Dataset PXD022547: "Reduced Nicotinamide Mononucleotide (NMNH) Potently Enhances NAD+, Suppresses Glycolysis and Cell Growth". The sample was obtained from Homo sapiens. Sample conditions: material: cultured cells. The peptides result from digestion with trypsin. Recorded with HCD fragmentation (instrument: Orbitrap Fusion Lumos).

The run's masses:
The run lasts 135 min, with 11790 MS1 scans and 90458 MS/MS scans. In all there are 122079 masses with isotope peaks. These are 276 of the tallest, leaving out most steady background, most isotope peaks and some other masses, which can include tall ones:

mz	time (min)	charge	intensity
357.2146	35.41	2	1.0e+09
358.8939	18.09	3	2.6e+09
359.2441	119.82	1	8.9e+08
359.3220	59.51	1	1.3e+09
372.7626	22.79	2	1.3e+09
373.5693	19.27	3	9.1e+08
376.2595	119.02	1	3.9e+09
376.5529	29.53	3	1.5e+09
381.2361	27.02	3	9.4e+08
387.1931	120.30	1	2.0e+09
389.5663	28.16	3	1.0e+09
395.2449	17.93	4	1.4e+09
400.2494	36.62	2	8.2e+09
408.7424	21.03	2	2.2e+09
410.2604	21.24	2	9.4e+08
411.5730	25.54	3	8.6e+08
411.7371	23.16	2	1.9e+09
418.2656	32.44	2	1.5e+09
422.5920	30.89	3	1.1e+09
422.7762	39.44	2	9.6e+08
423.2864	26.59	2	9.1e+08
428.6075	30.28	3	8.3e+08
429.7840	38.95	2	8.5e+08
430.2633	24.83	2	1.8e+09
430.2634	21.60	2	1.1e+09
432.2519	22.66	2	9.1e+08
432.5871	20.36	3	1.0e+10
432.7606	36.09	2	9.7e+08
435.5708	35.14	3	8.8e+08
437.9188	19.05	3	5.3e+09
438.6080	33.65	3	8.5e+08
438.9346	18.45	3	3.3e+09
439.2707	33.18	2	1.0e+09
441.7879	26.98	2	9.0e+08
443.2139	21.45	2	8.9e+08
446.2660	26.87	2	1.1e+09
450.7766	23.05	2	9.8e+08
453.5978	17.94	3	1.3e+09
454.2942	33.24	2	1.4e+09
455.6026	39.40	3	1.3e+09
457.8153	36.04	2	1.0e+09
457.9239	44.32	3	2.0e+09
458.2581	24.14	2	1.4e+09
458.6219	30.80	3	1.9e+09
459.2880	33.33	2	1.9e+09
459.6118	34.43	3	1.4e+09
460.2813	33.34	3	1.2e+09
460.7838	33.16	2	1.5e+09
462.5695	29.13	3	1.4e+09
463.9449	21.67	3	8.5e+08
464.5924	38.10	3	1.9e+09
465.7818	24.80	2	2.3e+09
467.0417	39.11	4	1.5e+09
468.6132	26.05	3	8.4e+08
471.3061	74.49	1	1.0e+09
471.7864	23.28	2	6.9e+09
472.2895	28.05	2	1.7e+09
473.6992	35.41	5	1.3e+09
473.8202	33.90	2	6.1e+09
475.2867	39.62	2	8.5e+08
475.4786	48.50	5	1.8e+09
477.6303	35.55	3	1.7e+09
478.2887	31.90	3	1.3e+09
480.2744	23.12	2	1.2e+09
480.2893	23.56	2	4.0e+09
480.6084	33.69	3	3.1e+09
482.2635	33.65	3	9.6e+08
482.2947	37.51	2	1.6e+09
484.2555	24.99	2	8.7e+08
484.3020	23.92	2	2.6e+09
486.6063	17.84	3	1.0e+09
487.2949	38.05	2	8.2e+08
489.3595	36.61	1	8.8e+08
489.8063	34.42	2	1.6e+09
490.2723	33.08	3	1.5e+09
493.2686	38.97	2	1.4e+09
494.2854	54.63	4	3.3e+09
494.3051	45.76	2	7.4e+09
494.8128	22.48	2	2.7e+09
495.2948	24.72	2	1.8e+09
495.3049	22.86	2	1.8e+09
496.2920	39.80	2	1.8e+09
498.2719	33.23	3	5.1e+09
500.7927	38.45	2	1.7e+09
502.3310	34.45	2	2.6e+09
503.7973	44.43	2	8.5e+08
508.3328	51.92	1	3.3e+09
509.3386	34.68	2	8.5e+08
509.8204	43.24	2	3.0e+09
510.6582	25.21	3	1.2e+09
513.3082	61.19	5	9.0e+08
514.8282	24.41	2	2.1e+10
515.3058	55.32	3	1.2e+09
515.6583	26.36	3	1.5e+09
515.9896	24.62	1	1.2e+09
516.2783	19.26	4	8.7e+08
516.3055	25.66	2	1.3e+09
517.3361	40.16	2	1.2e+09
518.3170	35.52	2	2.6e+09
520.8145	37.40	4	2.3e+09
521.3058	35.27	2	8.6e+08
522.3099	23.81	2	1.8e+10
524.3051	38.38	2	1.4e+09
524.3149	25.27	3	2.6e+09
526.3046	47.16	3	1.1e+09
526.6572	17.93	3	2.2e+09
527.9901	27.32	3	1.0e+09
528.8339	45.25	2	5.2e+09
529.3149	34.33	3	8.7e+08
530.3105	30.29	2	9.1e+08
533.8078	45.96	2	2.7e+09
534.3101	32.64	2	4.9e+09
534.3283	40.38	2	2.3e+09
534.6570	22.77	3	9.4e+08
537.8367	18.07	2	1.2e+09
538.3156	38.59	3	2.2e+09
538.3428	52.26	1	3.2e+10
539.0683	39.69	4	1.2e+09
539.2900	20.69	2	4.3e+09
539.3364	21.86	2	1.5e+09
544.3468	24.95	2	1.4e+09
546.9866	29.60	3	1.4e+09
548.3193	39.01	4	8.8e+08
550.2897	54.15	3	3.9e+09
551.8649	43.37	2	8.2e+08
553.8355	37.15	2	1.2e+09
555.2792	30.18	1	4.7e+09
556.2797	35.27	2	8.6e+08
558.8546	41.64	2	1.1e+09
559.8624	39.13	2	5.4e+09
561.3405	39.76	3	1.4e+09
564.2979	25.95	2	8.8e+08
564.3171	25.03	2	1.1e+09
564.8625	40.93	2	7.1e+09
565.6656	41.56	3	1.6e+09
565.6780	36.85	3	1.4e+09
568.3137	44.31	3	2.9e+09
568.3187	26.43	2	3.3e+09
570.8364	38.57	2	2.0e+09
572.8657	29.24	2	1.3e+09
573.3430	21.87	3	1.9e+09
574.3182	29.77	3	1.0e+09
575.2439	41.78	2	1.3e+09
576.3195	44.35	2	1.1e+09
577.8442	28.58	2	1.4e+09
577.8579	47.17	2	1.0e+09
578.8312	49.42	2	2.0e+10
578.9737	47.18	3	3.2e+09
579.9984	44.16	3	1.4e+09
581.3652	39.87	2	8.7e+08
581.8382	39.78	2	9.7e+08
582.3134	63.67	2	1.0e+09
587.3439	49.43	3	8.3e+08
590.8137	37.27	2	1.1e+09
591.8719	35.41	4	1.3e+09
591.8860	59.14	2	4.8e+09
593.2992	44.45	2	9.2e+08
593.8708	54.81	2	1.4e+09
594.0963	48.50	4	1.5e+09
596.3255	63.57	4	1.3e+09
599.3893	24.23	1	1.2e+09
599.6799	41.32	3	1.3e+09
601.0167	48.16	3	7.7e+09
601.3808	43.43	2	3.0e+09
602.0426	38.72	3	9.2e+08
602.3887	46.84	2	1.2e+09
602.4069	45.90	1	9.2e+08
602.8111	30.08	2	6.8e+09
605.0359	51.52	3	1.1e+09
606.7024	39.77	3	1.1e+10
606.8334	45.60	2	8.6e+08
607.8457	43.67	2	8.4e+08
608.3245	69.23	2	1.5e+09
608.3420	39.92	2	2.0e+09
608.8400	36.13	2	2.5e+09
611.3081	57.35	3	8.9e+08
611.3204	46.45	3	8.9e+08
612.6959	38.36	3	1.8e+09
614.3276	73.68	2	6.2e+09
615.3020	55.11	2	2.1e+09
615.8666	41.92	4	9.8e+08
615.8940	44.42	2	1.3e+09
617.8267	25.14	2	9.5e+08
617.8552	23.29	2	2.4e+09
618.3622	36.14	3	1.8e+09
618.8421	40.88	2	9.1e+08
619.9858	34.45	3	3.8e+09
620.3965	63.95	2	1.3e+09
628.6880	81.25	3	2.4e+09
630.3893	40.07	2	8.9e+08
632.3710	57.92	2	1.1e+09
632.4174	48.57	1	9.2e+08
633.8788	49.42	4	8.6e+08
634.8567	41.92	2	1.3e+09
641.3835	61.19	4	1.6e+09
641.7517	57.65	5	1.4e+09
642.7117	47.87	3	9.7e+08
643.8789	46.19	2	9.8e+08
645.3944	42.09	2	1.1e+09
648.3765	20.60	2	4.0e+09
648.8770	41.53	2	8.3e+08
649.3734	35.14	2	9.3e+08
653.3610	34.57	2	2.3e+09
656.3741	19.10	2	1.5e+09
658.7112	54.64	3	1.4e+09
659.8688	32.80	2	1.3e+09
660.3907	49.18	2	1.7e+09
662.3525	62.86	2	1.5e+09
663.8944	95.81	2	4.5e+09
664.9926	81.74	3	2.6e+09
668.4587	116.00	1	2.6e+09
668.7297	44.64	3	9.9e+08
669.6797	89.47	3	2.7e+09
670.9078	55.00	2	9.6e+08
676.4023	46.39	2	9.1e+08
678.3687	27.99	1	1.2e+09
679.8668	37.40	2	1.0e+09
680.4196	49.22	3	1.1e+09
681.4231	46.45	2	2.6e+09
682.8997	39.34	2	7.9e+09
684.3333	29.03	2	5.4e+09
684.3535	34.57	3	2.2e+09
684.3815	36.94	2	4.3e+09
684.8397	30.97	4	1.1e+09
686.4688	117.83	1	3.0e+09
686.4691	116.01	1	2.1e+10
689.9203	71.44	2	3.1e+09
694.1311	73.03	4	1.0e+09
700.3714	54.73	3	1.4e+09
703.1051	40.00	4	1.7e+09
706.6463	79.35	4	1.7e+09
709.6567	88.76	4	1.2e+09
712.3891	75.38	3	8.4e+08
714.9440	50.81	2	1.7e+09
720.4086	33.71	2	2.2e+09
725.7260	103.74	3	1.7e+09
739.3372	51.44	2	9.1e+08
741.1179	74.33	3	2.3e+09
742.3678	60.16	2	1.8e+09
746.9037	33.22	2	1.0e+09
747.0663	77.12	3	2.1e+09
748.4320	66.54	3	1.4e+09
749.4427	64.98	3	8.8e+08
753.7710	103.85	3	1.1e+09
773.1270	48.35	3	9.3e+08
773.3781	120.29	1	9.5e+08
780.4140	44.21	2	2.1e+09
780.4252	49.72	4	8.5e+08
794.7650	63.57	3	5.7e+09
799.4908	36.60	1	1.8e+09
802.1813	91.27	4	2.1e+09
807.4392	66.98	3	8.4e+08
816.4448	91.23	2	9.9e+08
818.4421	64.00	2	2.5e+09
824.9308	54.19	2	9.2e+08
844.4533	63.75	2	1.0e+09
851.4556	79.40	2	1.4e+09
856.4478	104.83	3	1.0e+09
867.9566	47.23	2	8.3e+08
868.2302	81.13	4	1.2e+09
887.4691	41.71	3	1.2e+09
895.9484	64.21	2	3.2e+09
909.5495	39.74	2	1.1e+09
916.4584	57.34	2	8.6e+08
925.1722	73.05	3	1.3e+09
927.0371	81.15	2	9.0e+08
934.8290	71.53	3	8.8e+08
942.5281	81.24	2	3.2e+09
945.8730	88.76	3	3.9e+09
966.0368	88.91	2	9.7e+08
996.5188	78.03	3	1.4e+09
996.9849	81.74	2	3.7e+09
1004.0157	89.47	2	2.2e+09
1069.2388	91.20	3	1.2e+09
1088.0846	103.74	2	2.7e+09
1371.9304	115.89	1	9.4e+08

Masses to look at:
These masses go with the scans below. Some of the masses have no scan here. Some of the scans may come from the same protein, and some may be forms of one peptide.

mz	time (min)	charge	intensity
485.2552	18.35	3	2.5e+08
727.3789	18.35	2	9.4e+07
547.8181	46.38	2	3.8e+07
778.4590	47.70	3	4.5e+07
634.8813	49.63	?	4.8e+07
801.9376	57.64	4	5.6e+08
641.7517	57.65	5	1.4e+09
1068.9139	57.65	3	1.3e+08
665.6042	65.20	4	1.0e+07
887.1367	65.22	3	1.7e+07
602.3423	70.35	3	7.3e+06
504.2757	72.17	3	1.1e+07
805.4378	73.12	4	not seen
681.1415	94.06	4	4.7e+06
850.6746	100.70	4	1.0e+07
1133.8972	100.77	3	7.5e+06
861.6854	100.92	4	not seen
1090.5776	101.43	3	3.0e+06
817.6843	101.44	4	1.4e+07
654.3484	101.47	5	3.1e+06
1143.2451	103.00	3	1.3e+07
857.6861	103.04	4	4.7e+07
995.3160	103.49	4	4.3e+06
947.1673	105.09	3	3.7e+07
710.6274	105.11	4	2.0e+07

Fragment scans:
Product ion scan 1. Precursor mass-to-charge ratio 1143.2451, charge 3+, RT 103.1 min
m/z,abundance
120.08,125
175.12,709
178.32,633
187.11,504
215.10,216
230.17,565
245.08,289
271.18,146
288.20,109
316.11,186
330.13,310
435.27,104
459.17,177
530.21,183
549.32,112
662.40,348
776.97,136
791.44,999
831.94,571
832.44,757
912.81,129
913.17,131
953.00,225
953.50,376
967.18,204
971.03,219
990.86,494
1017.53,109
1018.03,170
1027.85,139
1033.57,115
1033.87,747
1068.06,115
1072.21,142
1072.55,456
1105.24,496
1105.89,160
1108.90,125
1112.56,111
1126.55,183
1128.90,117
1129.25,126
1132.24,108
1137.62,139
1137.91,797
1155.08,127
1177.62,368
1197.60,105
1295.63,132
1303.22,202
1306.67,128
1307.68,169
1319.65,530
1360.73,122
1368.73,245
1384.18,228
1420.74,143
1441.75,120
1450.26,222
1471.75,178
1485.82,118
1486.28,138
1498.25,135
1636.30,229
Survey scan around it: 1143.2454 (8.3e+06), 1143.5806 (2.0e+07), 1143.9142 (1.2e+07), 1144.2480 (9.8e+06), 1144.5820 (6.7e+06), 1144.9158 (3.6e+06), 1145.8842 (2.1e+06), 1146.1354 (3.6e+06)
Candidate: DVDEAYMNK[+229.1629]VELESRLEGLTDEINFLR
Confidence in the match: 99%
Source protein: Keratin, type II cytoskeletal 8 (KRT8, P05787) (or a close relative)
Peak labels:
ion	m/z
imm(F)	120.08
y1	175.12
a2	187.11
b2	215.10
cleaved tag	230.17
y2-NH3	271.18
y2	288.20
internal DEA	316.11
b3	330.13
y3	435.27
b4	459.17
b5	530.21
y4	549.32
y5	662.40
y6	791.44
y14^2+	831.94
y14^2+ M+1	832.44
y16^2+	953.00
y16^2+ M+1	953.50
y17^2+	1017.53
y17^2+ M+1	1018.03
y10	1177.62
b9	1295.63
y11	1306.67
y11 M+1	1307.68

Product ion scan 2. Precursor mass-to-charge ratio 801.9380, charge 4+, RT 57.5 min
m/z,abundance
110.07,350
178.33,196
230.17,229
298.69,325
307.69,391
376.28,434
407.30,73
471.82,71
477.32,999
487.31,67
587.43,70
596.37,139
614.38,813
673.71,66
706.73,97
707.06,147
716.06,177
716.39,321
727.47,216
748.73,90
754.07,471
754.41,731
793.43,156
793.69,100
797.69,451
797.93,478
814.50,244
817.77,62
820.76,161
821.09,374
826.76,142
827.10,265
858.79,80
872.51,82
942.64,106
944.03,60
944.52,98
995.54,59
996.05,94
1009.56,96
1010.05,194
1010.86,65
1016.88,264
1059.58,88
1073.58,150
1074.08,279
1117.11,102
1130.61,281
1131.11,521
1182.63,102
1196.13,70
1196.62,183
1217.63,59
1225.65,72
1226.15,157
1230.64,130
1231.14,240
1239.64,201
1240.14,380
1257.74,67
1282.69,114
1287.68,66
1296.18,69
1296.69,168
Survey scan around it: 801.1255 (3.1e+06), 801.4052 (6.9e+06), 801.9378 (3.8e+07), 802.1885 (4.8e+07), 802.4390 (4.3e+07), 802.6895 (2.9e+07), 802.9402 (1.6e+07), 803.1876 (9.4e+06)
Candidate: [+229.1629]-K[+229.1629]LLEGEESRLESGMQNMSIHTK[+229.1629]
Confidence in the match: 99%
Source protein: Keratin, type II cytoskeletal 8 (KRT8, P05787) (or a close relative)
Peak labels:
ion	m/z
imm(H)	110.07
cleaved tag	230.17
y3-H2O^2+	298.69
y3^2+	307.69
y1	376.28
b3^2+	407.30
b4^2+	471.82
y2	477.32
b1	587.43
y3-H2O	596.37
y3	614.38
b15^3+	716.06
b15^3+ M+1	716.39
y4	727.47
b16^3+	754.07
b16^3+ M+1	754.41
y5	814.50
b18^3+	826.76
b18^3+ M+1	827.10
b4	942.64
b13^2+	944.03
b13^2+ M+1	944.52
b14^2+	1009.56
b14^2+ M+1	1010.05
y7	1059.58
b15^2+	1073.58
b15^2+ M+1	1074.08
b16^2+	1130.61
b16^2+ M+1	1131.11
b17^2+	1196.13
b17^2+ M+1	1196.62
b18-H2O^2+	1230.64
b18-H2O^2+ M+1	1231.14
b18^2+	1239.64
b18^2+ M+1	1240.14
b7	1257.74
b19-NH3^2+	1287.68
b19^2+	1296.18
b19^2+ M+1	1296.69

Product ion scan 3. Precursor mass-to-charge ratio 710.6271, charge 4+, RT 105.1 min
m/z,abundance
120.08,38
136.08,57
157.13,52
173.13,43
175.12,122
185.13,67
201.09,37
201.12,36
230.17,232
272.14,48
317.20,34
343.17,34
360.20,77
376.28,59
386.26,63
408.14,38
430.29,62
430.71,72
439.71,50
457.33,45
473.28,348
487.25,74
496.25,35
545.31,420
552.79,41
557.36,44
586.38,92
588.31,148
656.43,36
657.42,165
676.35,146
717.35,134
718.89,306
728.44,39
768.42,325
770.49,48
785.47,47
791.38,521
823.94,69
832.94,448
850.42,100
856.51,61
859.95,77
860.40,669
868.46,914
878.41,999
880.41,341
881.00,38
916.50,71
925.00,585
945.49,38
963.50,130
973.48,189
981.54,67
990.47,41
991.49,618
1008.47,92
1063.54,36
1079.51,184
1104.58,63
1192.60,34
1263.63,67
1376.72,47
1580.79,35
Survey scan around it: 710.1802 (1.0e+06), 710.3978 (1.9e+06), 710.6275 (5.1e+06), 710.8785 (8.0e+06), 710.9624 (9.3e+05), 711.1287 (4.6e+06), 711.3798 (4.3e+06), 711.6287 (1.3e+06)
Candidate: [+229.1629]-SLDMDSIIAEVK[+229.1629]AQYEDIANR
Confidence in the match: 99%
Source protein: Keratin, type II cytoskeletal 8 (KRT8, P05787) (or a close relative)
Peak labels:
ion	m/z
imm(Y)	136.08
internal IA-CO	157.13
internal SI-CO	173.13
y1	175.12
internal IA	185.13
internal AE	201.09
internal SI	201.12
cleaved tag	230.17
y2-NH3	272.14
b1	317.20
y3-NH3	343.17
y3	360.20
internal YED	408.14
b2	430.29
internal VK[+229.1629]	457.33
y4	473.28
b3	545.31
internal K[+229.1629]AQ	557.36
internal EVK[+229.1629]	586.38
y5	588.31
internal VK[+229.1629]AQ	656.43
internal AEVK[+229.1629]	657.42
b4	676.35
y6	717.35
y10^2+	718.89
y11^2+	768.42
b5	791.38
y12-H2O^2+	823.94
y12^2+	832.94
a6	850.42
y13-NH3^2+	859.95
b6-H2O	860.40
y13^2+	868.46
b6	878.41
y7	880.41
b12^2+	881.00
y14^2+	925.00
a7	963.50
b7-H2O	973.48
y15^2+	981.54
y8-H2O	990.47
b7	991.49
y8	1008.47
y9	1079.51
b8	1104.58

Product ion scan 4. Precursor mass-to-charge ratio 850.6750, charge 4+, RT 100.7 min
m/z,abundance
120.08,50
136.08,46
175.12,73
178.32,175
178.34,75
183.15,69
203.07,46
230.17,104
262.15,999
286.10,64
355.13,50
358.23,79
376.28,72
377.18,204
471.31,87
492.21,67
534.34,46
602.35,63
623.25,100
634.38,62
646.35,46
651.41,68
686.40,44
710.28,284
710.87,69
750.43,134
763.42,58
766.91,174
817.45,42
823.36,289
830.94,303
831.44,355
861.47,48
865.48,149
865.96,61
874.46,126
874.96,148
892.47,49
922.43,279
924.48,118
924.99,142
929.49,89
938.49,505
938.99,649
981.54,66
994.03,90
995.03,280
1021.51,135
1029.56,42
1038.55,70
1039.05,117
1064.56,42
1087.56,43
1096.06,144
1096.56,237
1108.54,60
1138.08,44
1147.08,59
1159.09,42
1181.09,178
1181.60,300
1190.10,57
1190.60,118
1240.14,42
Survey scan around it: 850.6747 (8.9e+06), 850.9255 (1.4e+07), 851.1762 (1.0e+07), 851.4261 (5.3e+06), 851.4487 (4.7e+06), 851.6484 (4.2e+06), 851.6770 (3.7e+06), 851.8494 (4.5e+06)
Candidate: [+229.1629]-QLYEEEIRELQSQISDTSVVLSMDN[+0.9840]SR
Confidence in the match: 99%
Source protein: Keratin, type II cytoskeletal 8 (KRT8, P05787) (or a close relative)
Peak labels:
ion	m/z
imm(Y)	136.08
y1	175.12
internal SD	203.07
cleaved tag	230.17
y2	262.15
b1	358.23
y3	377.18
b2	471.31
y4	492.21
y5	623.25
b3	634.38
y6	710.28
b4	763.42
b10^2+	766.91
y7	823.36
b11^2+	830.94
b11^2+ M+1	831.44
b12^2+	874.46
b12^2+ M+1	874.96
b5	892.47
y8	922.43
b13-H2O^2+	929.49
b13^2+	938.49
b13^2+ M+1	938.99
b14^2+	995.03
b6	1021.51
b15^2+	1038.55
b15^2+ M+1	1039.05
b16^2+	1096.06
b16^2+ M+1	1096.56
y10	1108.54
b17-NH3^2+	1138.08
b18-H2O^2+	1181.09
b18-NH3^2+	1181.60
b18^2+	1190.10
b18^2+ M+1	1190.60

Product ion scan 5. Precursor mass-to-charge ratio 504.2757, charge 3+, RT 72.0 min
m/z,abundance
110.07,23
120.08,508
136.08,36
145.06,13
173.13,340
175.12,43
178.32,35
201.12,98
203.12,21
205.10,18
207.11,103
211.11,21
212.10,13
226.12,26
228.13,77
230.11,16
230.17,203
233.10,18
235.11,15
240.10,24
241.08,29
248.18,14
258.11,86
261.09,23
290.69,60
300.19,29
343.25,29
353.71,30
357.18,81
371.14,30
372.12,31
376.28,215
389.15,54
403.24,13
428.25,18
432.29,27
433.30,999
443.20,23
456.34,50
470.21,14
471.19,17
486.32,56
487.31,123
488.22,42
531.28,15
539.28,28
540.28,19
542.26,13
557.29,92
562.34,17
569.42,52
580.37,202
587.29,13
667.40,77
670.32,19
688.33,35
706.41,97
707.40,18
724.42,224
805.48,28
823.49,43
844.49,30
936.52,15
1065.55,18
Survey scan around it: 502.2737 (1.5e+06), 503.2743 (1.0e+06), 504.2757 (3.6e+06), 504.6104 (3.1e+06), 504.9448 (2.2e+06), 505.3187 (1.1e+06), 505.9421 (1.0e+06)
Candidate: [+229.1629]-C[+57.0215]NTTVC[+57.0215]LGK[+229.1629]
Confidence in the match: 35%
Alternatives: other, probability 65%
Source protein: N-terminal kinase-like protein (SCYL1, Q96KG9), if the peptide is right
Peak labels:
ion	m/z
cleaved tag	230.17
y4^2+	353.71
y1	376.28
y5^2+	403.24
y2	433.30
y4	706.41
y5	805.48

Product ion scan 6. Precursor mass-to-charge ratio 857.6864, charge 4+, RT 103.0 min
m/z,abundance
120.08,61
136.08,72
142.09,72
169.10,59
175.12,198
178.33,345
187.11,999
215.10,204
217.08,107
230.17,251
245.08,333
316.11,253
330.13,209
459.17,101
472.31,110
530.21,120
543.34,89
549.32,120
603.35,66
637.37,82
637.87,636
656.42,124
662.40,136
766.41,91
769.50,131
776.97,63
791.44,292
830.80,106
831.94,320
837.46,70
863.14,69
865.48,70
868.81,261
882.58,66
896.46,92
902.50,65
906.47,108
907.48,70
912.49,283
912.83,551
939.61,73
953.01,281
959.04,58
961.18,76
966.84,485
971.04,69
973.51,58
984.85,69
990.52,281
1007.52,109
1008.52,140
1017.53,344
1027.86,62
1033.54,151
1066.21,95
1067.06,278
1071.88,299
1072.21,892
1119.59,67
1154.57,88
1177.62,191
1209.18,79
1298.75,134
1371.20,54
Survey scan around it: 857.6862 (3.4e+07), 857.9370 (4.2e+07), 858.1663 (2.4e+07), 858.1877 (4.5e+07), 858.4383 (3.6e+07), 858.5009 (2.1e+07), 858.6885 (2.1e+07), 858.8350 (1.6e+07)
The same neutral mass as scan 1, at another charge and at about the same time. The peaks in common include that scan's y1, y4, y5, y6, y10, y14^2+, y16^2+ and y17^2+.
Candidate: DVDEAYMNK[+229.1629]VELESRLEGLTDEINFLR
Confidence in the match: 99%
Source protein: Keratin, type II cytoskeletal 8 (KRT8, P05787) (or a close relative)
Peak labels:
ion	m/z
imm(F)	120.08
imm(Y)	136.08
y1	175.12
a2	187.11
b2	215.10
internal ES	217.08
cleaved tag	230.17
internal DE	245.08
internal DEA	316.11
b3	330.13
b4	459.17
internal NK[+229.1629]	472.31
b5	530.21
y4	549.32
internal MNK[+229.1629]	603.35
y5	662.40
internal YMNK[+229.1629]	766.41
y6	791.44
y19^3+	830.80
y14^2+	831.94
y20^3+	868.81
y15^2+	896.46
y7	906.47
y21^3+	912.49
y21^3+ M+1	912.83
y16^2+	953.01
y22^3+	966.84
y23^3+	990.52
y8	1007.52
y17-H2O^2+	1008.52
y17^2+	1017.53
y24^3+	1033.54
y18^2+	1067.06
y25^3+	1071.88
y25^3+ M+1	1072.21
b18^2+	1154.57
y10	1177.62

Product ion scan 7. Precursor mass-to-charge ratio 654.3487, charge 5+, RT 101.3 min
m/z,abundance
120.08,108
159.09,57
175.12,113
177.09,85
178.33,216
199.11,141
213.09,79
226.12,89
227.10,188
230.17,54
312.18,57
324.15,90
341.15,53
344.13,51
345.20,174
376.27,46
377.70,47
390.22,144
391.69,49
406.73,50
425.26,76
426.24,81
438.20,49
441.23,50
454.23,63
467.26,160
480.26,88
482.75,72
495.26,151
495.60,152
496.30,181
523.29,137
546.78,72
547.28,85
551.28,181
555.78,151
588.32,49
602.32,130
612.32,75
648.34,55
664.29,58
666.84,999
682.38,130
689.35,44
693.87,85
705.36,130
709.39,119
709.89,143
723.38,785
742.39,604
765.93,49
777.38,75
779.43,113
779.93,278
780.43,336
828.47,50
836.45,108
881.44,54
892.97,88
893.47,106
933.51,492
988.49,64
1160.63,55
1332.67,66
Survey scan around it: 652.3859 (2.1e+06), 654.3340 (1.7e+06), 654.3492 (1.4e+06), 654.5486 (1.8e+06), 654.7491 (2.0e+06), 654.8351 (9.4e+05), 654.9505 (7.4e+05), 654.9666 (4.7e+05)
Candidate: [+229.1629]-DPVRDFPFELIPEPPEGGLPGPWALHR
Confidence in the match: 99%
Source protein: N-terminal kinase-like protein (SCYL1, Q96KG9)
Peak labels:
ion	m/z
imm(F)	120.08
imm(W)	159.09
y1	175.12
internal PE-CO	199.11
internal PE	227.10
cleaved tag	230.17
y2	312.18
internal PEP	324.15
internal PEGG	341.15
b1	345.20
y6^2+	390.22
b5^2+	406.73
y3	425.26
internal PEGGL	454.23
y8^2+	467.26
b6^2+	480.26
y14^3+	495.26
y14^3+ M+1	495.60
y4	496.30
internal PPEGGL	551.28
b8^2+	602.32
b9^2+	666.84
y5	682.38
y13^2+	693.87
b10^2+	723.38
y14^2+	742.39
y6	779.43
b11^2+	779.93
b11^2+ M+1	780.43
y7	836.45
b13^2+	892.97
b13^2+ M+1	893.47
y8	933.51
y11	1160.63
b9	1332.67

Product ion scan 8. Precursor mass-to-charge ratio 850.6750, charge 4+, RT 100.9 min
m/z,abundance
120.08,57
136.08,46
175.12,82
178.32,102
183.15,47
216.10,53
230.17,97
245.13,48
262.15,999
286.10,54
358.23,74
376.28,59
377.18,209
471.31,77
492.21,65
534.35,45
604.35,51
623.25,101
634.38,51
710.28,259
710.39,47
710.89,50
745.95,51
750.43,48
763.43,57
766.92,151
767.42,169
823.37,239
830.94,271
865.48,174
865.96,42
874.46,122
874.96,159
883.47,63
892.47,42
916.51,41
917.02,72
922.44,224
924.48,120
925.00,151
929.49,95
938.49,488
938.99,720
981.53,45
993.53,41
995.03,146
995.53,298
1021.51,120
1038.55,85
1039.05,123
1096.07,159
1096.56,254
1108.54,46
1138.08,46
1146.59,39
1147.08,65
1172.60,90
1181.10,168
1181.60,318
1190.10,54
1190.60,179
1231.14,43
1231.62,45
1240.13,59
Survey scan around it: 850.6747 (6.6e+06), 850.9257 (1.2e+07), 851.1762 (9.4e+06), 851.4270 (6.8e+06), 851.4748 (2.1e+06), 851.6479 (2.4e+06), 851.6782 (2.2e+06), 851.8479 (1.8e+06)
Same precursor as scan 4 and at about the same time. Shared peaks include that scan's y2, y3, y4, y5, y6, y7, y8 and y10.
Candidate: [+229.1629]-QLYEEEIRELQSQISDTSVVLSMDN[+0.9840]SR
Confidence in the match: 99%
Source protein: Keratin, type II cytoskeletal 8 (KRT8, P05787) (or a close relative)
Peak labels:
ion	m/z
imm(Y)	136.08
y1	175.12
internal QS	216.10
cleaved tag	230.17
y2-NH3	245.13
y2	262.15
b1	358.23
y3	377.18
b2	471.31
y4	492.21
y5	623.25
b3	634.38
y6	710.28
b4	763.43
b10^2+	766.92
b10^2+ M+1	767.42
y7	823.37
b11^2+	830.94
b12^2+	874.46
b12^2+ M+1	874.96
b5	892.47
y8	922.44
b13-H2O^2+	929.49
b13^2+	938.49
b13^2+ M+1	938.99
b14^2+	995.03
b14^2+ M+1	995.53
b6	1021.51
b15^2+	1038.55
b15^2+ M+1	1039.05
b16^2+	1096.07
b16^2+ M+1	1096.56
y10	1108.54
b17-NH3^2+	1138.08
b17^2+	1146.59
b18-H2O^2+	1181.10
b18-NH3^2+	1181.60
b18^2+	1190.10

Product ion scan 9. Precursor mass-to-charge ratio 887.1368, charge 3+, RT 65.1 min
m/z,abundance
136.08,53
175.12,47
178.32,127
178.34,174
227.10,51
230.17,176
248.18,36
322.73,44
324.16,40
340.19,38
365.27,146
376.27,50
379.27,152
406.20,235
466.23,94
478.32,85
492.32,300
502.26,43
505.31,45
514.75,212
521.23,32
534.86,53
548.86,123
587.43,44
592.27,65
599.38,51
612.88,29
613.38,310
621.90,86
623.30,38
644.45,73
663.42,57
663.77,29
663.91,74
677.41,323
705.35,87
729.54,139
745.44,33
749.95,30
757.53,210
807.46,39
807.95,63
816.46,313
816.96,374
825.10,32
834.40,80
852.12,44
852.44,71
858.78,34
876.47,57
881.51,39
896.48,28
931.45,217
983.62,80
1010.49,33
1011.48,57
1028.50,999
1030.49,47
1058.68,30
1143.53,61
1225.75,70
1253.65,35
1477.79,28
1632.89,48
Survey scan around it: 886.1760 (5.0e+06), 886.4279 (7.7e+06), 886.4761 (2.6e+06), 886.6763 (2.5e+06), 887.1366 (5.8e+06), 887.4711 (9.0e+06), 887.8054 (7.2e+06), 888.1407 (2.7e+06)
Candidate: [+229.1629]-K[+229.1629]GIPELEQYDPPELADSSGR
Confidence in the match: 99%
Source protein: N-terminal kinase-like protein (SCYL1, Q96KG9)
Peak labels:
ion	m/z
imm(Y)	136.08
y1	175.12
internal PE	227.10
cleaved tag	230.17
b2^2+	322.73
internal PPE	324.16
internal IPE	340.19
b3^2+	379.27
y4	406.20
y9^2+	466.23
b5^2+	492.32
y10^2+	514.75
y5	521.23
b6^2+	548.86
b1	587.43
y6	592.27
b7^2+	613.38
b2	644.45
b8^2+	677.41
y7	705.35
a3	729.54
b3	757.53
b10^2+	816.46
b10^2+ M+1	816.96
y8	834.40
y9	931.45
b5	983.62
y10-H2O	1010.49
y10-NH3	1011.48
y10	1028.50
y11	1143.53
b7	1225.75

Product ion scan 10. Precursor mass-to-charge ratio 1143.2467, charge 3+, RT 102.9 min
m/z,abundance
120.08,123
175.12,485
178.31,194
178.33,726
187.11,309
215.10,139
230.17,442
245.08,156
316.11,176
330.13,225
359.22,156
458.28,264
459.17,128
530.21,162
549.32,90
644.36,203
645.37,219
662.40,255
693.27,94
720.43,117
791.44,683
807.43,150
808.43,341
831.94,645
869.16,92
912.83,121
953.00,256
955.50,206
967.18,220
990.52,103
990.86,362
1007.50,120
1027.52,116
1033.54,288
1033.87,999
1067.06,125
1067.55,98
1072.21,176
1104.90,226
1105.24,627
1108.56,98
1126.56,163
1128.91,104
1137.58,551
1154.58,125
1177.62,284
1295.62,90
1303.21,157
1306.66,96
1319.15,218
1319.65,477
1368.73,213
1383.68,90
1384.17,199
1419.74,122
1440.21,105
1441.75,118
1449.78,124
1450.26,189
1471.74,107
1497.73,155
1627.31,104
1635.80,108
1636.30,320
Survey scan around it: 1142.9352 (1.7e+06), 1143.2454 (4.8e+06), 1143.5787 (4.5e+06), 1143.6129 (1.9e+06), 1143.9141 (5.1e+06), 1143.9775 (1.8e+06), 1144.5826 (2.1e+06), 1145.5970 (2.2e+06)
The same neutral mass as scan 6, at another charge and at about the same time. Recurring here: that scan's y5, y6, y8, y10, y14^2+, y16^2+, y18^2+ and y24^3+.
Candidate: DVDEAYMNK[+229.1629]VELESRLEGLTDEINFLR
Confidence in the match: 99%
Source protein: Keratin, type II cytoskeletal 8 (KRT8, P05787) (or a close relative)
Peak labels:
ion	m/z
imm(F)	120.08
y1	175.12
a2	187.11
b2	215.10
cleaved tag	230.17
internal DEA	316.11
b3	330.13
b4	459.17
b5	530.21
y4	549.32
y5-NH3	645.37
y5	662.40
b6	693.27
y6	791.44
y14^2+	831.94
y16^2+	953.00
y8	1007.50
y24^3+	1033.54
y24^3+ M+1	1033.87
y18^2+	1067.06
y26^3+	1104.90
y26^3+ M+1	1105.24
prec-NH3^3+	1137.58
b18^2+	1154.58
y10	1177.62
b9	1295.62
y11	1306.66
b21^2+	1319.15
b21^2+ M+1	1319.65
b22^2+	1383.68
b22^2+ M+1	1384.17
y12	1419.74
b23^2+	1440.21
y22^2+	1449.78
b26^2+	1627.31

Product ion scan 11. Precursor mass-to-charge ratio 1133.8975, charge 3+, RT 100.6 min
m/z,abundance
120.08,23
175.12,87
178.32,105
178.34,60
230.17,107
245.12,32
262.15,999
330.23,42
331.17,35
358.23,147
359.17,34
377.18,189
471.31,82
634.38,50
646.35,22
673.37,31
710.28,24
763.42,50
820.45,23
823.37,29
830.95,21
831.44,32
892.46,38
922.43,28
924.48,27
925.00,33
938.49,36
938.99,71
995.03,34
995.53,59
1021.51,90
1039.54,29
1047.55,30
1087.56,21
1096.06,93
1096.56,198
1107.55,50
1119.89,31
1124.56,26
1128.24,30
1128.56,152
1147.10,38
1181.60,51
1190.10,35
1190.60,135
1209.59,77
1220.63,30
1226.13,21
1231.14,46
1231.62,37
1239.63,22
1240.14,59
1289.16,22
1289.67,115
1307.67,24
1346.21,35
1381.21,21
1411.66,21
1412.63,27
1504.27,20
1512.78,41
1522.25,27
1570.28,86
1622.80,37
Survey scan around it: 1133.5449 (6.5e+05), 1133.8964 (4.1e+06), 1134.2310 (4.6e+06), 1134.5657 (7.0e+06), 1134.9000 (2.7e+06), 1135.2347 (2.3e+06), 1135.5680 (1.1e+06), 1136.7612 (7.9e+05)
The same neutral mass as scan 4, at another charge and at about the same time. Recurring here: that scan's b16^2+, b18^2+, y1, y2, y3, y6, y7 and y8.
Candidate: [+229.1629]-QLYEEEIRELQSQISDTSVVLSMDN[+0.9840]SR
Confidence in the match: 90%
Source protein: Keratin, type II cytoskeletal 8 (KRT8, P05787) (or a close relative)
Peak labels:
ion	m/z
y1	175.12
cleaved tag	230.17
y2-NH3	245.12
y2	262.15
a1	330.23
b1	358.23
y3-H2O	359.17
y3	377.18
b2	471.31
b3	634.38
y6	710.28
b4	763.42
y7	823.37
b11^2+	830.95
b11^2+ M+1	831.44
b5	892.46
y8	922.43
b13^2+	938.49
b13^2+ M+1	938.99
b14^2+	995.03
b14^2+ M+1	995.53
b6	1021.51
b16-NH3^2+	1087.56
b16^2+	1096.06
b16^2+ M+1	1096.56
y20-H2O^2+	1124.56
prec-NH3^3+	1128.24
b18-NH3^2+	1181.60
b18^2+	1190.10
y11	1209.59
b19-NH3^2+	1231.14
b19^2+	1239.63
b19^2+ M+1	1240.14
b20^2+	1289.16
y13	1411.66

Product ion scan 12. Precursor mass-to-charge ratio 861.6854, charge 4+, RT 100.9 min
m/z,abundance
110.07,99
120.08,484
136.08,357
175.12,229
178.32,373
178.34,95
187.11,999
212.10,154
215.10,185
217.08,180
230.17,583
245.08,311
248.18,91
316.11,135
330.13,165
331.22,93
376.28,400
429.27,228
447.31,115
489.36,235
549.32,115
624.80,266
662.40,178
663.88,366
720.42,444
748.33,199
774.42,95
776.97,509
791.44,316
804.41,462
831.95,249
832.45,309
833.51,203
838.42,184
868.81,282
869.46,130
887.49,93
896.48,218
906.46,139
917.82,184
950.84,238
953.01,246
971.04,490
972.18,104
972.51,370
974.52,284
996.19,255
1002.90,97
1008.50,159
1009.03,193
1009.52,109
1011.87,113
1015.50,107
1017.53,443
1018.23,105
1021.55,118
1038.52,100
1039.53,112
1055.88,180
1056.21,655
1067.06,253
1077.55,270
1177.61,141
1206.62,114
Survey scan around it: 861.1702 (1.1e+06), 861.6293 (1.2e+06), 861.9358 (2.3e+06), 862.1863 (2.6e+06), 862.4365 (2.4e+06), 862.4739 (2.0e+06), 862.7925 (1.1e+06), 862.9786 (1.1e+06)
Compared with scan 10, this peptide measures about 15.99 Da heavier. Recurring here: scan 10's y1, y4, y5, y6, y10, y14^2+, y16^2+ and y18^2+.
Candidate: DVDEAYM[+15.9949]NK[+229.1629]VELESRLEGLTDEINFLR
Confidence in the match: 99%
Source protein: Keratin, type II cytoskeletal 8 (KRT8, P05787) (or a close relative)
Peak labels:
ion	m/z
imm(F)	120.08
imm(Y)	136.08
y1	175.12
a2	187.11
b2	215.10
cleaved tag	230.17
internal DEA	316.11
b3	330.13
y4	549.32
y5	662.40
y6-NH3	774.42
y6	791.44
y14^2+	831.95
y14^2+ M+1	832.45
y20^3+	868.81
y7	906.46
y21^3+	917.82
y16^2+	953.01
y22^3+	972.18
y17^2+	1017.53
y18^2+	1067.06
y10	1177.61

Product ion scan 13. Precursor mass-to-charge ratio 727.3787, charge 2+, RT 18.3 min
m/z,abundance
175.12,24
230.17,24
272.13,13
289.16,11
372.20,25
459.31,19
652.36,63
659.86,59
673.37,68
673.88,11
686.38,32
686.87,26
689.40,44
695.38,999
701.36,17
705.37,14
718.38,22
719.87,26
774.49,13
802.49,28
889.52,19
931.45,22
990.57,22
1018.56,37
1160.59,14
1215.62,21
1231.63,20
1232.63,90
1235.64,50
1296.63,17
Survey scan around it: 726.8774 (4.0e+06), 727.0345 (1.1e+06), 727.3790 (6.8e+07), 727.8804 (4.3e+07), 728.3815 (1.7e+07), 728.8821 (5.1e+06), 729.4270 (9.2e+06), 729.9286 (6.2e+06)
Candidate: TK[+229.1629]TEISEM[+15.9949]NR
Confidence in the match: 90%
Source protein: Keratin, type II cytoskeletal 8 (KRT8, P05787) (or a close relative)
Peak labels:
ion	m/z
y1	175.12
cleaved tag	230.17
y2-NH3	272.13
y2	289.16
y3-CH4SO	372.20
b2	459.31
b4	689.40
prec-CH4SO^2+	695.38
y6-CH4SO	701.36
prec-H2O^2+	718.38
a5	774.49
b5	802.49
b6	889.52
y8-CH4SO	931.45
a7	990.57
b7	1018.56

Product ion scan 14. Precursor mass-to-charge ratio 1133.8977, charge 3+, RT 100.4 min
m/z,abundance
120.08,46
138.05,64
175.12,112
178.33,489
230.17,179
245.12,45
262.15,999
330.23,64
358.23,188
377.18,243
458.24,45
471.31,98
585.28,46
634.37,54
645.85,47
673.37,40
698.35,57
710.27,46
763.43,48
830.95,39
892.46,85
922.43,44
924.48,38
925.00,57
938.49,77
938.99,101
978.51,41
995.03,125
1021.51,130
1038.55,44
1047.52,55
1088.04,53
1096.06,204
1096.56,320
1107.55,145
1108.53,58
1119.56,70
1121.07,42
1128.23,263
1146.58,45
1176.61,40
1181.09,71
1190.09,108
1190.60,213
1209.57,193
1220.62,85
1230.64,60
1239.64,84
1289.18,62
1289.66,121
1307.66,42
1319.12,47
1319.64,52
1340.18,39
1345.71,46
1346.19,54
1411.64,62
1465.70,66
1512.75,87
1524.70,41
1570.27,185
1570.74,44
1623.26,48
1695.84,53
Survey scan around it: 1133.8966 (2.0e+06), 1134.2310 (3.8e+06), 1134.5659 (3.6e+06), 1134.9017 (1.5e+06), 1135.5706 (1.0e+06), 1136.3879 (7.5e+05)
Same neutral mass as scan 4, in a different charge state and at about the same time. Recurring here: that scan's b16^2+, b18^2+, y1, y2, y3, y6, y8 and y10.
Candidate: [+229.1629]-QLYEEEIRELQSQISDTSVVLSMDN[+0.9840]SR
Confidence in the match: 99%
Source protein: Keratin, type II cytoskeletal 8 (KRT8, P05787) (or a close relative)
Peak labels:
ion	m/z
y1	175.12
cleaved tag	230.17
y2-NH3	245.12
y2	262.15
a1	330.23
b1	358.23
y3	377.18
b2	471.31
b3	634.37
b8^2+	645.85
y6	710.27
b4	763.43
b11^2+	830.95
b5	892.46
y8	922.43
b13^2+	938.49
b13^2+ M+1	938.99
b14^2+	995.03
b6	1021.51
b15^2+	1038.55
b16^2+	1096.06
b16^2+ M+1	1096.56
y10	1108.53
prec-NH3^3+	1128.23
b17^2+	1146.58
b18-H2O^2+	1181.09
b18^2+	1190.09
b18^2+ M+1	1190.60
y11	1209.57
b19-H2O^2+	1230.64
b19^2+	1239.64
b20^2+	1289.18
y23^2+	1319.12
b21^2+	1345.71
y13	1411.64
y26-H2O^2+	1512.75
y14	1524.70

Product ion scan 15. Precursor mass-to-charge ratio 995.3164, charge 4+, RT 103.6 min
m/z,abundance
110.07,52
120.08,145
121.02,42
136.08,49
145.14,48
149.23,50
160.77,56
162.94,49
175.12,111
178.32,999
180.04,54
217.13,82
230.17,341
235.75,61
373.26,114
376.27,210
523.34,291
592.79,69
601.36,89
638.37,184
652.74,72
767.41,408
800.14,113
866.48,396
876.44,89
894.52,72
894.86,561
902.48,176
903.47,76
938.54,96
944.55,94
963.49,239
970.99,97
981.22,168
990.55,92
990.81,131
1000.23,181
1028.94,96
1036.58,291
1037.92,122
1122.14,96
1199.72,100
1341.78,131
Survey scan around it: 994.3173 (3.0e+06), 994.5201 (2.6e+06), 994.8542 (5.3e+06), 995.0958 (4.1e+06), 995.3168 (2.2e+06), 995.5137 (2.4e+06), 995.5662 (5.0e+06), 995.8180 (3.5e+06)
Candidate: [+229.1629]-QLETLGQEK[+229.1629]LK[+229.1629]LEAELGNMQGLVEDFK[+229.1629] via the M+1 peak
Confidence in the match: 90%
Source protein: Keratin, type II cytoskeletal 8 (KRT8, P05787) (or a close relative)
Peak labels:
ion	m/z
imm(F)	120.08
cleaved tag	230.17
y1	376.27
y2	523.34
y3	638.37
b11^3+	652.74
y4	767.41
b15^3+	800.14
y5	866.48
b18^3+	894.86
b19^3+	938.54
b20^3+	981.22
prec-NH3^4+	990.81
b21^3+	1000.23
y7	1036.58
b22^3+	1037.92
b15^2+	1199.72
b18^2+	1341.78

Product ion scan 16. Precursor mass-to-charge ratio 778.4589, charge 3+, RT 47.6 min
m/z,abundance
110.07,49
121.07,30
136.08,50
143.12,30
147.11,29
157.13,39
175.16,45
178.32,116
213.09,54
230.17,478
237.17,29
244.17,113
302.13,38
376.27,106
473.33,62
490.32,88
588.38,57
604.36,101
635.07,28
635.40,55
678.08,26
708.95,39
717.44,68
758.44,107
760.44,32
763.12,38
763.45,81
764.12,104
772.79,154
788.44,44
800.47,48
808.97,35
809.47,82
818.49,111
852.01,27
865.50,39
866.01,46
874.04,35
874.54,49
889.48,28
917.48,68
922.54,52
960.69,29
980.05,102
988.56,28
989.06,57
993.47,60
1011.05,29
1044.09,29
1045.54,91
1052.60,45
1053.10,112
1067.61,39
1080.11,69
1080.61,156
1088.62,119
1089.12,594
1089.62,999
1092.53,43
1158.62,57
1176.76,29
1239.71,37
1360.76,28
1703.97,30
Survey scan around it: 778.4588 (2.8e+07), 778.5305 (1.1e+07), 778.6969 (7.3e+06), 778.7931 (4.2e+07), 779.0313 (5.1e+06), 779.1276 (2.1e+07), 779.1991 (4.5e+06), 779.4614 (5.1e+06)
Candidate: [+229.1629]-TQEK[+72.0211]EQIK[+229.1629]TLNNK[+229.1629]
Confidence in the match: 70%
Alternatives: other, probability 30%
Source protein: Keratin, type II cytoskeletal 8 (KRT8, P05787) (or a close relative), if the peptide is right
Peak labels:
ion	m/z
cleaved tag	230.17
y1	376.27
y2	490.32
y6^2+	588.38
y3	604.36
y8^2+	708.95
y4	717.44
b8^2+	758.44
a4	760.44
prec-NH3^3+	772.79
b4	788.44
y5-H2O	800.47
b9^2+	808.97
y5	818.49
b10^2+	865.50
b10^2+ M+1	866.01
a5	889.48
b5	917.48
b11^2+	922.54
b6	1045.54
b7	1158.62

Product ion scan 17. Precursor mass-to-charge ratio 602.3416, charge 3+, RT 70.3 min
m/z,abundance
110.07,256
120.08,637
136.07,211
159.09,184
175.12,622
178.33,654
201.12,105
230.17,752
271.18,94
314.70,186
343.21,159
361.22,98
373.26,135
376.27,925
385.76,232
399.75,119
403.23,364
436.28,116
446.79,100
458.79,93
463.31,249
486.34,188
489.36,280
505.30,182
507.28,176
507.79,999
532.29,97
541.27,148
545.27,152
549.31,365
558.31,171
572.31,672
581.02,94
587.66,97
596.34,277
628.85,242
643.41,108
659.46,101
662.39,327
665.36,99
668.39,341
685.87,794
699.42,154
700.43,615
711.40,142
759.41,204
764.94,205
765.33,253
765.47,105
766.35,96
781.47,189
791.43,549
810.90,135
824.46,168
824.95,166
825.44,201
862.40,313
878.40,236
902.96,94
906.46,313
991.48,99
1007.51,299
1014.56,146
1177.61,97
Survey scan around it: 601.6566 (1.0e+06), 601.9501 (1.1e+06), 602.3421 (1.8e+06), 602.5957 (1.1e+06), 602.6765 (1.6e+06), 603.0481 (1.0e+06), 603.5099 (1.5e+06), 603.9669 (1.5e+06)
Against scan 1, the neutral mass is about 1622.71 Da lighter. Recurring here: scan 1's y1, y4, y5, y6 and y10.
Candidate: [+229.1629]-RLEGLTDEINFLR
Confidence in the match: 99%
Source protein: Keratin, type II cytoskeletal 8 (KRT8, P05787) (or a close relative)
Peak labels:
ion	m/z
imm(F)	120.08
y1	175.12
cleaved tag	230.17
y2-NH3	271.18
b3^2+	314.70
b4^2+	343.21
b5^2+	399.75
b7^2+	507.79
y4-NH3	532.29
y4	549.31
b8^2+	572.31
prec-H2O^3+	596.34
b9^2+	628.85
y5	662.39
b4-NH3	668.39
b10^2+	685.87
b11^2+	759.41
b5-NH3	781.47
y6	791.43
y7	906.46
y8	1007.51
b7	1014.56
y10	1177.61

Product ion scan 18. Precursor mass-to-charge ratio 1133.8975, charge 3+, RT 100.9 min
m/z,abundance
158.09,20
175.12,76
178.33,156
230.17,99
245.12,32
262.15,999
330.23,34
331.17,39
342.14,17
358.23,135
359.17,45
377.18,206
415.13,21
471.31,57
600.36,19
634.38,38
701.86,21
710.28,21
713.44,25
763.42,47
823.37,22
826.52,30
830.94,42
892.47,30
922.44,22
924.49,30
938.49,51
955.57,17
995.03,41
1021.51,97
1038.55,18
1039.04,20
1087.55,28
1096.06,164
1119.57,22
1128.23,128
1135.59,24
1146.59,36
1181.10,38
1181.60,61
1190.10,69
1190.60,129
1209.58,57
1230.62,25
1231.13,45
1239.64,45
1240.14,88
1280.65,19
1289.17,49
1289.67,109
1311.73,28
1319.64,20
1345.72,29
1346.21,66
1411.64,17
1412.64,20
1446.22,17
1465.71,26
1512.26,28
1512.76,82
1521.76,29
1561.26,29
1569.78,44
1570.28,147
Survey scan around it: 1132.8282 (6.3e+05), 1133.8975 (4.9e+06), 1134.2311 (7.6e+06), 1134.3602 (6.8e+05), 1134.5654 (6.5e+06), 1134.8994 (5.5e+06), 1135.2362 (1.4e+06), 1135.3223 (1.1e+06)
Same precursor as scan 11 and at about the same time. Recurring here: scan 11's y1, y2, y3, y6, y7, y8, y11 and y13.
Candidate: [+229.1629]-QLYEEEIRELQSQISDTSVVLSMDN[+0.9840]SR
Confidence in the match: 99%
Source protein: Keratin, type II cytoskeletal 8 (KRT8, P05787) (or a close relative)
Peak labels:
ion	m/z
y1-NH3	158.09
y1	175.12
cleaved tag	230.17
y2-NH3	245.12
y2	262.15
a1	330.23
b1	358.23
y3-H2O	359.17
y3	377.18
b2	471.31
b3	634.38
b9-NH3^2+	701.86
y6	710.28
b4	763.42
y7	823.37
b11^2+	830.94
b5	892.47
y8	922.44
b13^2+	938.49
b14^2+	995.03
b6	1021.51
b15^2+	1038.55
b16-NH3^2+	1087.55
b16^2+	1096.06
prec-NH3^3+	1128.23
b17^2+	1146.59
b18-H2O^2+	1181.10
b18-NH3^2+	1181.60
b18^2+	1190.10
b18^2+ M+1	1190.60
y11	1209.58
b19-H2O^2+	1230.62
b19-NH3^2+	1231.13
b19^2+	1239.64
b19^2+ M+1	1240.14
b20-NH3^2+	1280.65
b20^2+	1289.17
b20^2+ M+1	1289.67
b21^2+	1345.72
b21^2+ M+1	1346.21
y13	1411.64
y13 M+1	1412.64
b23-NH3^2+	1446.22
b24^2+	1512.26
b24^2+ M+1	1512.76
b25-NH3^2+	1561.26
b25^2+	1569.78
b25^2+ M+1	1570.28

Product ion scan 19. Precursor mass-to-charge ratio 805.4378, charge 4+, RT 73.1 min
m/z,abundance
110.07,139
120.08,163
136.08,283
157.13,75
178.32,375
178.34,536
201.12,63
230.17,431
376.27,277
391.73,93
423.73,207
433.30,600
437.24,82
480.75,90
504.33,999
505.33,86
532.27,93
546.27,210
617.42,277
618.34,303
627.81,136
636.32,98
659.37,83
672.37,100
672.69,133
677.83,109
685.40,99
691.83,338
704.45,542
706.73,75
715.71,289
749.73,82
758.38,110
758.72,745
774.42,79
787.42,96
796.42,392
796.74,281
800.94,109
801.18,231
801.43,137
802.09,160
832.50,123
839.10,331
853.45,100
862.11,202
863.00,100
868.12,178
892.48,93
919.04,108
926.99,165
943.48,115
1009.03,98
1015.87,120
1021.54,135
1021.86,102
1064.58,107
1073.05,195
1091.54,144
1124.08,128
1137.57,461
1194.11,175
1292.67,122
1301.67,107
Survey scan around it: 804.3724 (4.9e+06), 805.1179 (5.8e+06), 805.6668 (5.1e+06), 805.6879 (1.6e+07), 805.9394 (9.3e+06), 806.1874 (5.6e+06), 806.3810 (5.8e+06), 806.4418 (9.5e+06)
Candidate: [+229.1629]-SRAEAESMYQIK[+229.1629]YEELQSLAGK[+229.1629]
Confidence in the match: 99%
Source protein: Keratin, type II cytoskeletal 8 (KRT8, P05787) (or a close relative)
Peak labels:
ion	m/z
imm(Y)	136.08
internal SL	201.12
cleaved tag	230.17
y1	376.27
y2	433.30
b6^2+	437.24
b7^2+	480.75
y3	504.33
b8^2+	546.27
y4	617.42
b12^3+	618.34
b9^2+	627.81
b13^3+	672.69
b10^2+	691.83
y5	704.45
b14^3+	715.71
b15^3+	758.72
b16^3+	796.42
prec-H2O^4+	800.94
prec-NH3^4+	801.18
prec-NH3^4+ M+1	801.43
y6	832.50
b17^3+	839.10
b18^3+	868.12
y19^3+	892.48
y12^2+	919.04
b12^2+	926.99
b7-NH3	943.48
b14^2+	1073.05
b8	1091.54
b15^2+	1137.57
b16^2+	1194.11
b18-H2O^2+	1292.67
b18^2+	1301.67

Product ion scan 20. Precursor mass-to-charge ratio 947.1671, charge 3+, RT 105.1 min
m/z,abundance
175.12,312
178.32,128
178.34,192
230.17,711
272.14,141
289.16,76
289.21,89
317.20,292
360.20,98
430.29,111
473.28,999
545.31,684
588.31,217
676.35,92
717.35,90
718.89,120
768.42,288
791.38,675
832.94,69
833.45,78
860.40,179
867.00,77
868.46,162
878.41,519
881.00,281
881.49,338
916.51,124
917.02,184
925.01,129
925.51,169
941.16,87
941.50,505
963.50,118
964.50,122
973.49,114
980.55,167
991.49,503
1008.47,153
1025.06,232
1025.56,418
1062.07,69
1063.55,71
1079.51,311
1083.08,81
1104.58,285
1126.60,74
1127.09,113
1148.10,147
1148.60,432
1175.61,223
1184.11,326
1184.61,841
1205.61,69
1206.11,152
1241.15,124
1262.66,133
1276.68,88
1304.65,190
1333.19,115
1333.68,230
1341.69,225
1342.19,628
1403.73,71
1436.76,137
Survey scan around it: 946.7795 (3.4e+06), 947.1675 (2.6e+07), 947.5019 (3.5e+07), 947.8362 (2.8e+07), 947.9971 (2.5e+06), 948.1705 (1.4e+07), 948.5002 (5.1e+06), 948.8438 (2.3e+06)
The same neutral mass as scan 3, at another charge and at about the same time. Recurring here: scan 3's y6, y8, y9, y10^2+, y11^2+, y12^2+, y13^2+ and y14^2+.
Candidate: [+229.1629]-SLDMDSIIAEVK[+229.1629]AQYEDIANR
Confidence in the match: 99%
Source protein: Keratin, type II cytoskeletal 8 (KRT8, P05787) (or a close relative)
Peak labels:
ion	m/z
y1	175.12
cleaved tag	230.17
y2-NH3	272.14
y2	289.16
a1	289.21
b1	317.20
y3	360.20
b2	430.29
y4	473.28
b3	545.31
y5	588.31
b4	676.35
y6	717.35
y10^2+	718.89
y11^2+	768.42
b5	791.38
y12^2+	832.94
y12^2+ M+1	833.45
b6-H2O	860.40
y13^2+	868.46
b6	878.41
b12^2+	881.00
b12^2+ M+1	881.49
b13^2+	916.51
b13^2+ M+1	917.02
y14^2+	925.01
y14^2+ M+1	925.51
prec-H2O^3+	941.16
prec-NH3^3+	941.50
a7	963.50
a7 M+1	964.50
b7-H2O	973.49
b14^2+	980.55
b7	991.49
y8	1008.47
y16^2+	1025.06
y16^2+ M+1	1025.56
b15^2+	1062.07
y9	1079.51
b8	1104.58
b16^2+	1126.60
b16^2+ M+1	1127.09
y18^2+	1148.10
b9	1175.61
b17^2+	1184.11
b17^2+ M+1	1184.61
y19^2+	1205.61
y19^2+ M+1	1206.11
b10	1304.65
b20^2+	1333.19
b20^2+ M+1	1333.68
b11	1403.73
y10	1436.76

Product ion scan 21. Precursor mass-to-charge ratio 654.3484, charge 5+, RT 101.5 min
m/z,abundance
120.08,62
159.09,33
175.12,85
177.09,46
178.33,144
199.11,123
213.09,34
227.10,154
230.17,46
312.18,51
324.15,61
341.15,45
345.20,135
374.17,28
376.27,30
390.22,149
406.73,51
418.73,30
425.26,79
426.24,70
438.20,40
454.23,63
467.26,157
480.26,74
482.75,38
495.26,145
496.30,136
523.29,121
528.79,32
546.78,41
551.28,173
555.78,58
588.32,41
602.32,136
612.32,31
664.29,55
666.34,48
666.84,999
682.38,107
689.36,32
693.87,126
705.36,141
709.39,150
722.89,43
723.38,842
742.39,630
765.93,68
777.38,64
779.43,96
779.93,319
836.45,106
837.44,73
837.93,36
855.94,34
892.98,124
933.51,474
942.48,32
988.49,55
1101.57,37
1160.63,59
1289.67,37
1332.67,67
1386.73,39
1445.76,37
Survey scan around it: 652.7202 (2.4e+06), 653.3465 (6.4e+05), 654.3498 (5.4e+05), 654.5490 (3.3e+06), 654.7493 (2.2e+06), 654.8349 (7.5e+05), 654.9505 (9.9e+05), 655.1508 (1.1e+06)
The same precursor as scan 7 and at about the same time. The peaks in common include that scan's y6^2+, y7, y8, y8^2+, y11, y13^2+, y14^2+ and y14^3+.
Candidate: [+229.1629]-DPVRDFPFELIPEPPEGGLPGPWALHR
Confidence in the match: 99%
Source protein: N-terminal kinase-like protein (SCYL1, Q96KG9)
Peak labels:
ion	m/z
imm(F)	120.08
imm(W)	159.09
y1	175.12
internal PE-CO	199.11
internal PE	227.10
cleaved tag	230.17
y2	312.18
internal PEP	324.15
internal PEGG	341.15
b1	345.20
internal PFE	374.17
y6^2+	390.22
b5^2+	406.73
y7^2+	418.73
y3	425.26
internal PPEGG	438.20
internal PEGGL	454.23
y8^2+	467.26
b6^2+	480.26
y14^3+	495.26
y4	496.30
b7^2+	528.79
internal PPEGGL	551.28
b8^2+	602.32
b9^2+	666.84
y5	682.38
y13^2+	693.87
b10^2+	723.38
y14^2+	742.39
y6	779.43
b11^2+	779.93
y7	836.45
b13^2+	892.98
y8	933.51
b6-NH3	942.48
y11	1160.63
y12	1289.67
b9	1332.67
y13	1386.73
b10	1445.76

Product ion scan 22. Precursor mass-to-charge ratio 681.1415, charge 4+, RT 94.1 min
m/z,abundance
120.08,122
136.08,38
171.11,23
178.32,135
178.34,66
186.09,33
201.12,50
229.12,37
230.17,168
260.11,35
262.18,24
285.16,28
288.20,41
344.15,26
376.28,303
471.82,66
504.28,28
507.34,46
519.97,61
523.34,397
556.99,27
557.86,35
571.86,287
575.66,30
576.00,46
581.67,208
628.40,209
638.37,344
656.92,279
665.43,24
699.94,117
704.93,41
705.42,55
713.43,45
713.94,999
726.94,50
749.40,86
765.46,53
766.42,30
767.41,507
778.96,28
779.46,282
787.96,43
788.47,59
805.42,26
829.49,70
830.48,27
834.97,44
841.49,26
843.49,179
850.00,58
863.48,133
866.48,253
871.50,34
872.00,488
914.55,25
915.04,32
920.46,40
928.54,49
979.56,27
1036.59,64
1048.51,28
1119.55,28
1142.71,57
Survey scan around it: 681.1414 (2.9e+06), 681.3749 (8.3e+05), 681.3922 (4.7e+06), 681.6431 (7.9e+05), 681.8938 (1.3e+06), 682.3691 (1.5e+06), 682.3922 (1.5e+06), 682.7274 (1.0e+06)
Candidate: [+229.1629]-LK[+229.1629]LEAELGNMQGLVEDFK[+229.1629]
Confidence in the match: 99%
Source protein: Keratin, type II cytoskeletal 8 (KRT8, P05787) (or a close relative)
Peak labels:
ion	m/z
imm(F)	120.08
internal LG	171.11
internal QG	186.09
internal VE-CO	201.12
internal VE	229.12
cleaved tag	230.17
internal MQ	260.11
y2^2+	262.18
internal LGN	285.16
internal VED	344.15
y1	376.28
b4^2+	471.82
b5^2+	507.34
y2	523.34
b6^2+	571.86
b7^2+	628.40
y3	638.37
b8^2+	656.92
b9-H2O^2+	704.93
b9-NH3^2+	705.42
b9^2+	713.94
y4-H2O	749.40
y4	767.41
b10^2+	779.46
b11-NH3^2+	834.97
b11^2+	843.49
b12-NH3^2+	863.48
y5	866.48
b12^2+	872.00
b13^2+	928.54
y6	979.56
y7	1036.59
b6	1142.71

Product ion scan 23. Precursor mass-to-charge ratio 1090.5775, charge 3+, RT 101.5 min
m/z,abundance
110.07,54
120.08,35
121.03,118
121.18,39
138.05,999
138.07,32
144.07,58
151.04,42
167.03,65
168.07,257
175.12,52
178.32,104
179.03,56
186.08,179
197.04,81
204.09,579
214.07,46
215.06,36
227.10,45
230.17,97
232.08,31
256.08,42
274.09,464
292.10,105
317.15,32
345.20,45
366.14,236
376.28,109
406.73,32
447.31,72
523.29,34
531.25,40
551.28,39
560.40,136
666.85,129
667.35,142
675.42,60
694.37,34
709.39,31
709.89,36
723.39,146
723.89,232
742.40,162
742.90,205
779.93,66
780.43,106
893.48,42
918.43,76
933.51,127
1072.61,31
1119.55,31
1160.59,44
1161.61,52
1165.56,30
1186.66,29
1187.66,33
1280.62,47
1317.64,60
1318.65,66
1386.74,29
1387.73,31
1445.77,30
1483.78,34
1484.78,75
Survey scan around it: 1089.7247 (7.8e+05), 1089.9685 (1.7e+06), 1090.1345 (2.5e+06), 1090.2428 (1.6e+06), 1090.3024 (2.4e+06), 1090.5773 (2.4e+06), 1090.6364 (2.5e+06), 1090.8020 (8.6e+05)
Candidate: [+229.1629]-DPVRDFPFELIPEPPEGGLPGPWALHR via the M+2 peak
Confidence in the match: 90%
Source protein: N-terminal kinase-like protein (SCYL1, Q96KG9)
Peak labels:
ion	m/z
imm(H)	110.07
imm(F)	120.08
y1	175.12
cleaved tag	230.17
b1	345.20
b5^2+	406.73
b9^2+	666.85
b9^2+ M+1	667.35
b10^2+	723.39
b10^2+ M+1	723.89
y14^2+	742.40
y14^2+ M+1	742.90
b11^2+	779.93
b11^2+ M+1	780.43
y8	933.51
y13	1386.74
b10	1445.77
y14	1483.78
y14 M+1	1484.78

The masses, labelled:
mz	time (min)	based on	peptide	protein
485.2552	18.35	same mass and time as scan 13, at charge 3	TK[+229.1629]TEISEM[+15.9949]NR	KRT8 (or a close relative)
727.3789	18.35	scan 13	TK[+229.1629]TEISEM[+15.9949]NR	KRT8 (or a close relative)
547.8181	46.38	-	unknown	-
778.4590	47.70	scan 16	[+229.1629]-TQEK[+72.0211]EQIK[+229.1629]TLNNK[+229.1629] (uncertain)	KRT8 (or a close relative), if the peptide is right
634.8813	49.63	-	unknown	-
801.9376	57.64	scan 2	[+229.1629]-K[+229.1629]LLEGEESRLESGMQNMSIHTK[+229.1629]	KRT8 (or a close relative)
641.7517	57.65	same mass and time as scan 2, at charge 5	[+229.1629]-K[+229.1629]LLEGEESRLESGMQNMSIHTK[+229.1629]	KRT8 (or a close relative)
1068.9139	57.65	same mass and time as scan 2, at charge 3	[+229.1629]-K[+229.1629]LLEGEESRLESGMQNMSIHTK[+229.1629]	KRT8 (or a close relative)
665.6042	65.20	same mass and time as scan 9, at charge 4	[+229.1629]-K[+229.1629]GIPELEQYDPPELADSSGR	SCYL1
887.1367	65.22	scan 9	[+229.1629]-K[+229.1629]GIPELEQYDPPELADSSGR	SCYL1
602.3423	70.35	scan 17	[+229.1629]-RLEGLTDEINFLR	KRT8 (or a close relative)
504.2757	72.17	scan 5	[+229.1629]-C[+57.0215]NTTVC[+57.0215]LGK[+229.1629] (only a guess)	SCYL1, if the peptide is right
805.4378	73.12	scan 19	[+229.1629]-SRAEAESMYQIK[+229.1629]YEELQSLAGK[+229.1629]	KRT8 (or a close relative)
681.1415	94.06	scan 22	[+229.1629]-LK[+229.1629]LEAELGNMQGLVEDFK[+229.1629]	KRT8 (or a close relative)
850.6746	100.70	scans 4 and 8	[+229.1629]-QLYEEEIRELQSQISDTSVVLSMDN[+0.9840]SR	KRT8 (or a close relative)
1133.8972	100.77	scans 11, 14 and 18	[+229.1629]-QLYEEEIRELQSQISDTSVVLSMDN[+0.9840]SR	KRT8 (or a close relative)
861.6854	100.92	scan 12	DVDEAYM[+15.9949]NK[+229.1629]VELESRLEGLTDEINFLR	KRT8 (or a close relative)
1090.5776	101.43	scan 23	[+229.1629]-DPVRDFPFELIPEPPEGGLPGPWALHR via the M+2 peak	SCYL1
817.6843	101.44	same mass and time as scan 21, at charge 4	[+229.1629]-DPVRDFPFELIPEPPEGGLPGPWALHR	SCYL1
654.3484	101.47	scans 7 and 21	[+229.1629]-DPVRDFPFELIPEPPEGGLPGPWALHR	SCYL1
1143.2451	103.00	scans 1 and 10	DVDEAYMNK[+229.1629]VELESRLEGLTDEINFLR	KRT8 (or a close relative)
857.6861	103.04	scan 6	DVDEAYMNK[+229.1629]VELESRLEGLTDEINFLR	KRT8 (or a close relative)
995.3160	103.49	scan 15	[+229.1629]-QLETLGQEK[+229.1629]LK[+229.1629]LEAELGNMQGLVEDFK[+229.1629] via the M+1 peak	KRT8 (or a close relative)
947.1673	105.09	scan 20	[+229.1629]-SLDMDSIIAEVK[+229.1629]AQYEDIANR	KRT8 (or a close relative)
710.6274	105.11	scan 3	[+229.1629]-SLDMDSIIAEVK[+229.1629]AQYEDIANR	KRT8 (or a close relative)

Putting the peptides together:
- Scans 1, 2, 3, 4, 6, 8, 10, 11, 12, 13, 14, 15, 17, 18, 19, 20 and 22: 9 peptides of Keratin, type II cytoskeletal 8 (KRT8, P05787). These scans cover residues 150-176, 199-295, 303-312 and 393-414 of its 483 residues. Scan 16 may belong here too.
- Scans 7, 9, 21 and 23: 2 peptides of N-terminal kinase-like protein (SCYL1, Q96KG9). These scans cover residues 7-33 and 176-195 of its 808 residues. Scan 5 may belong here too.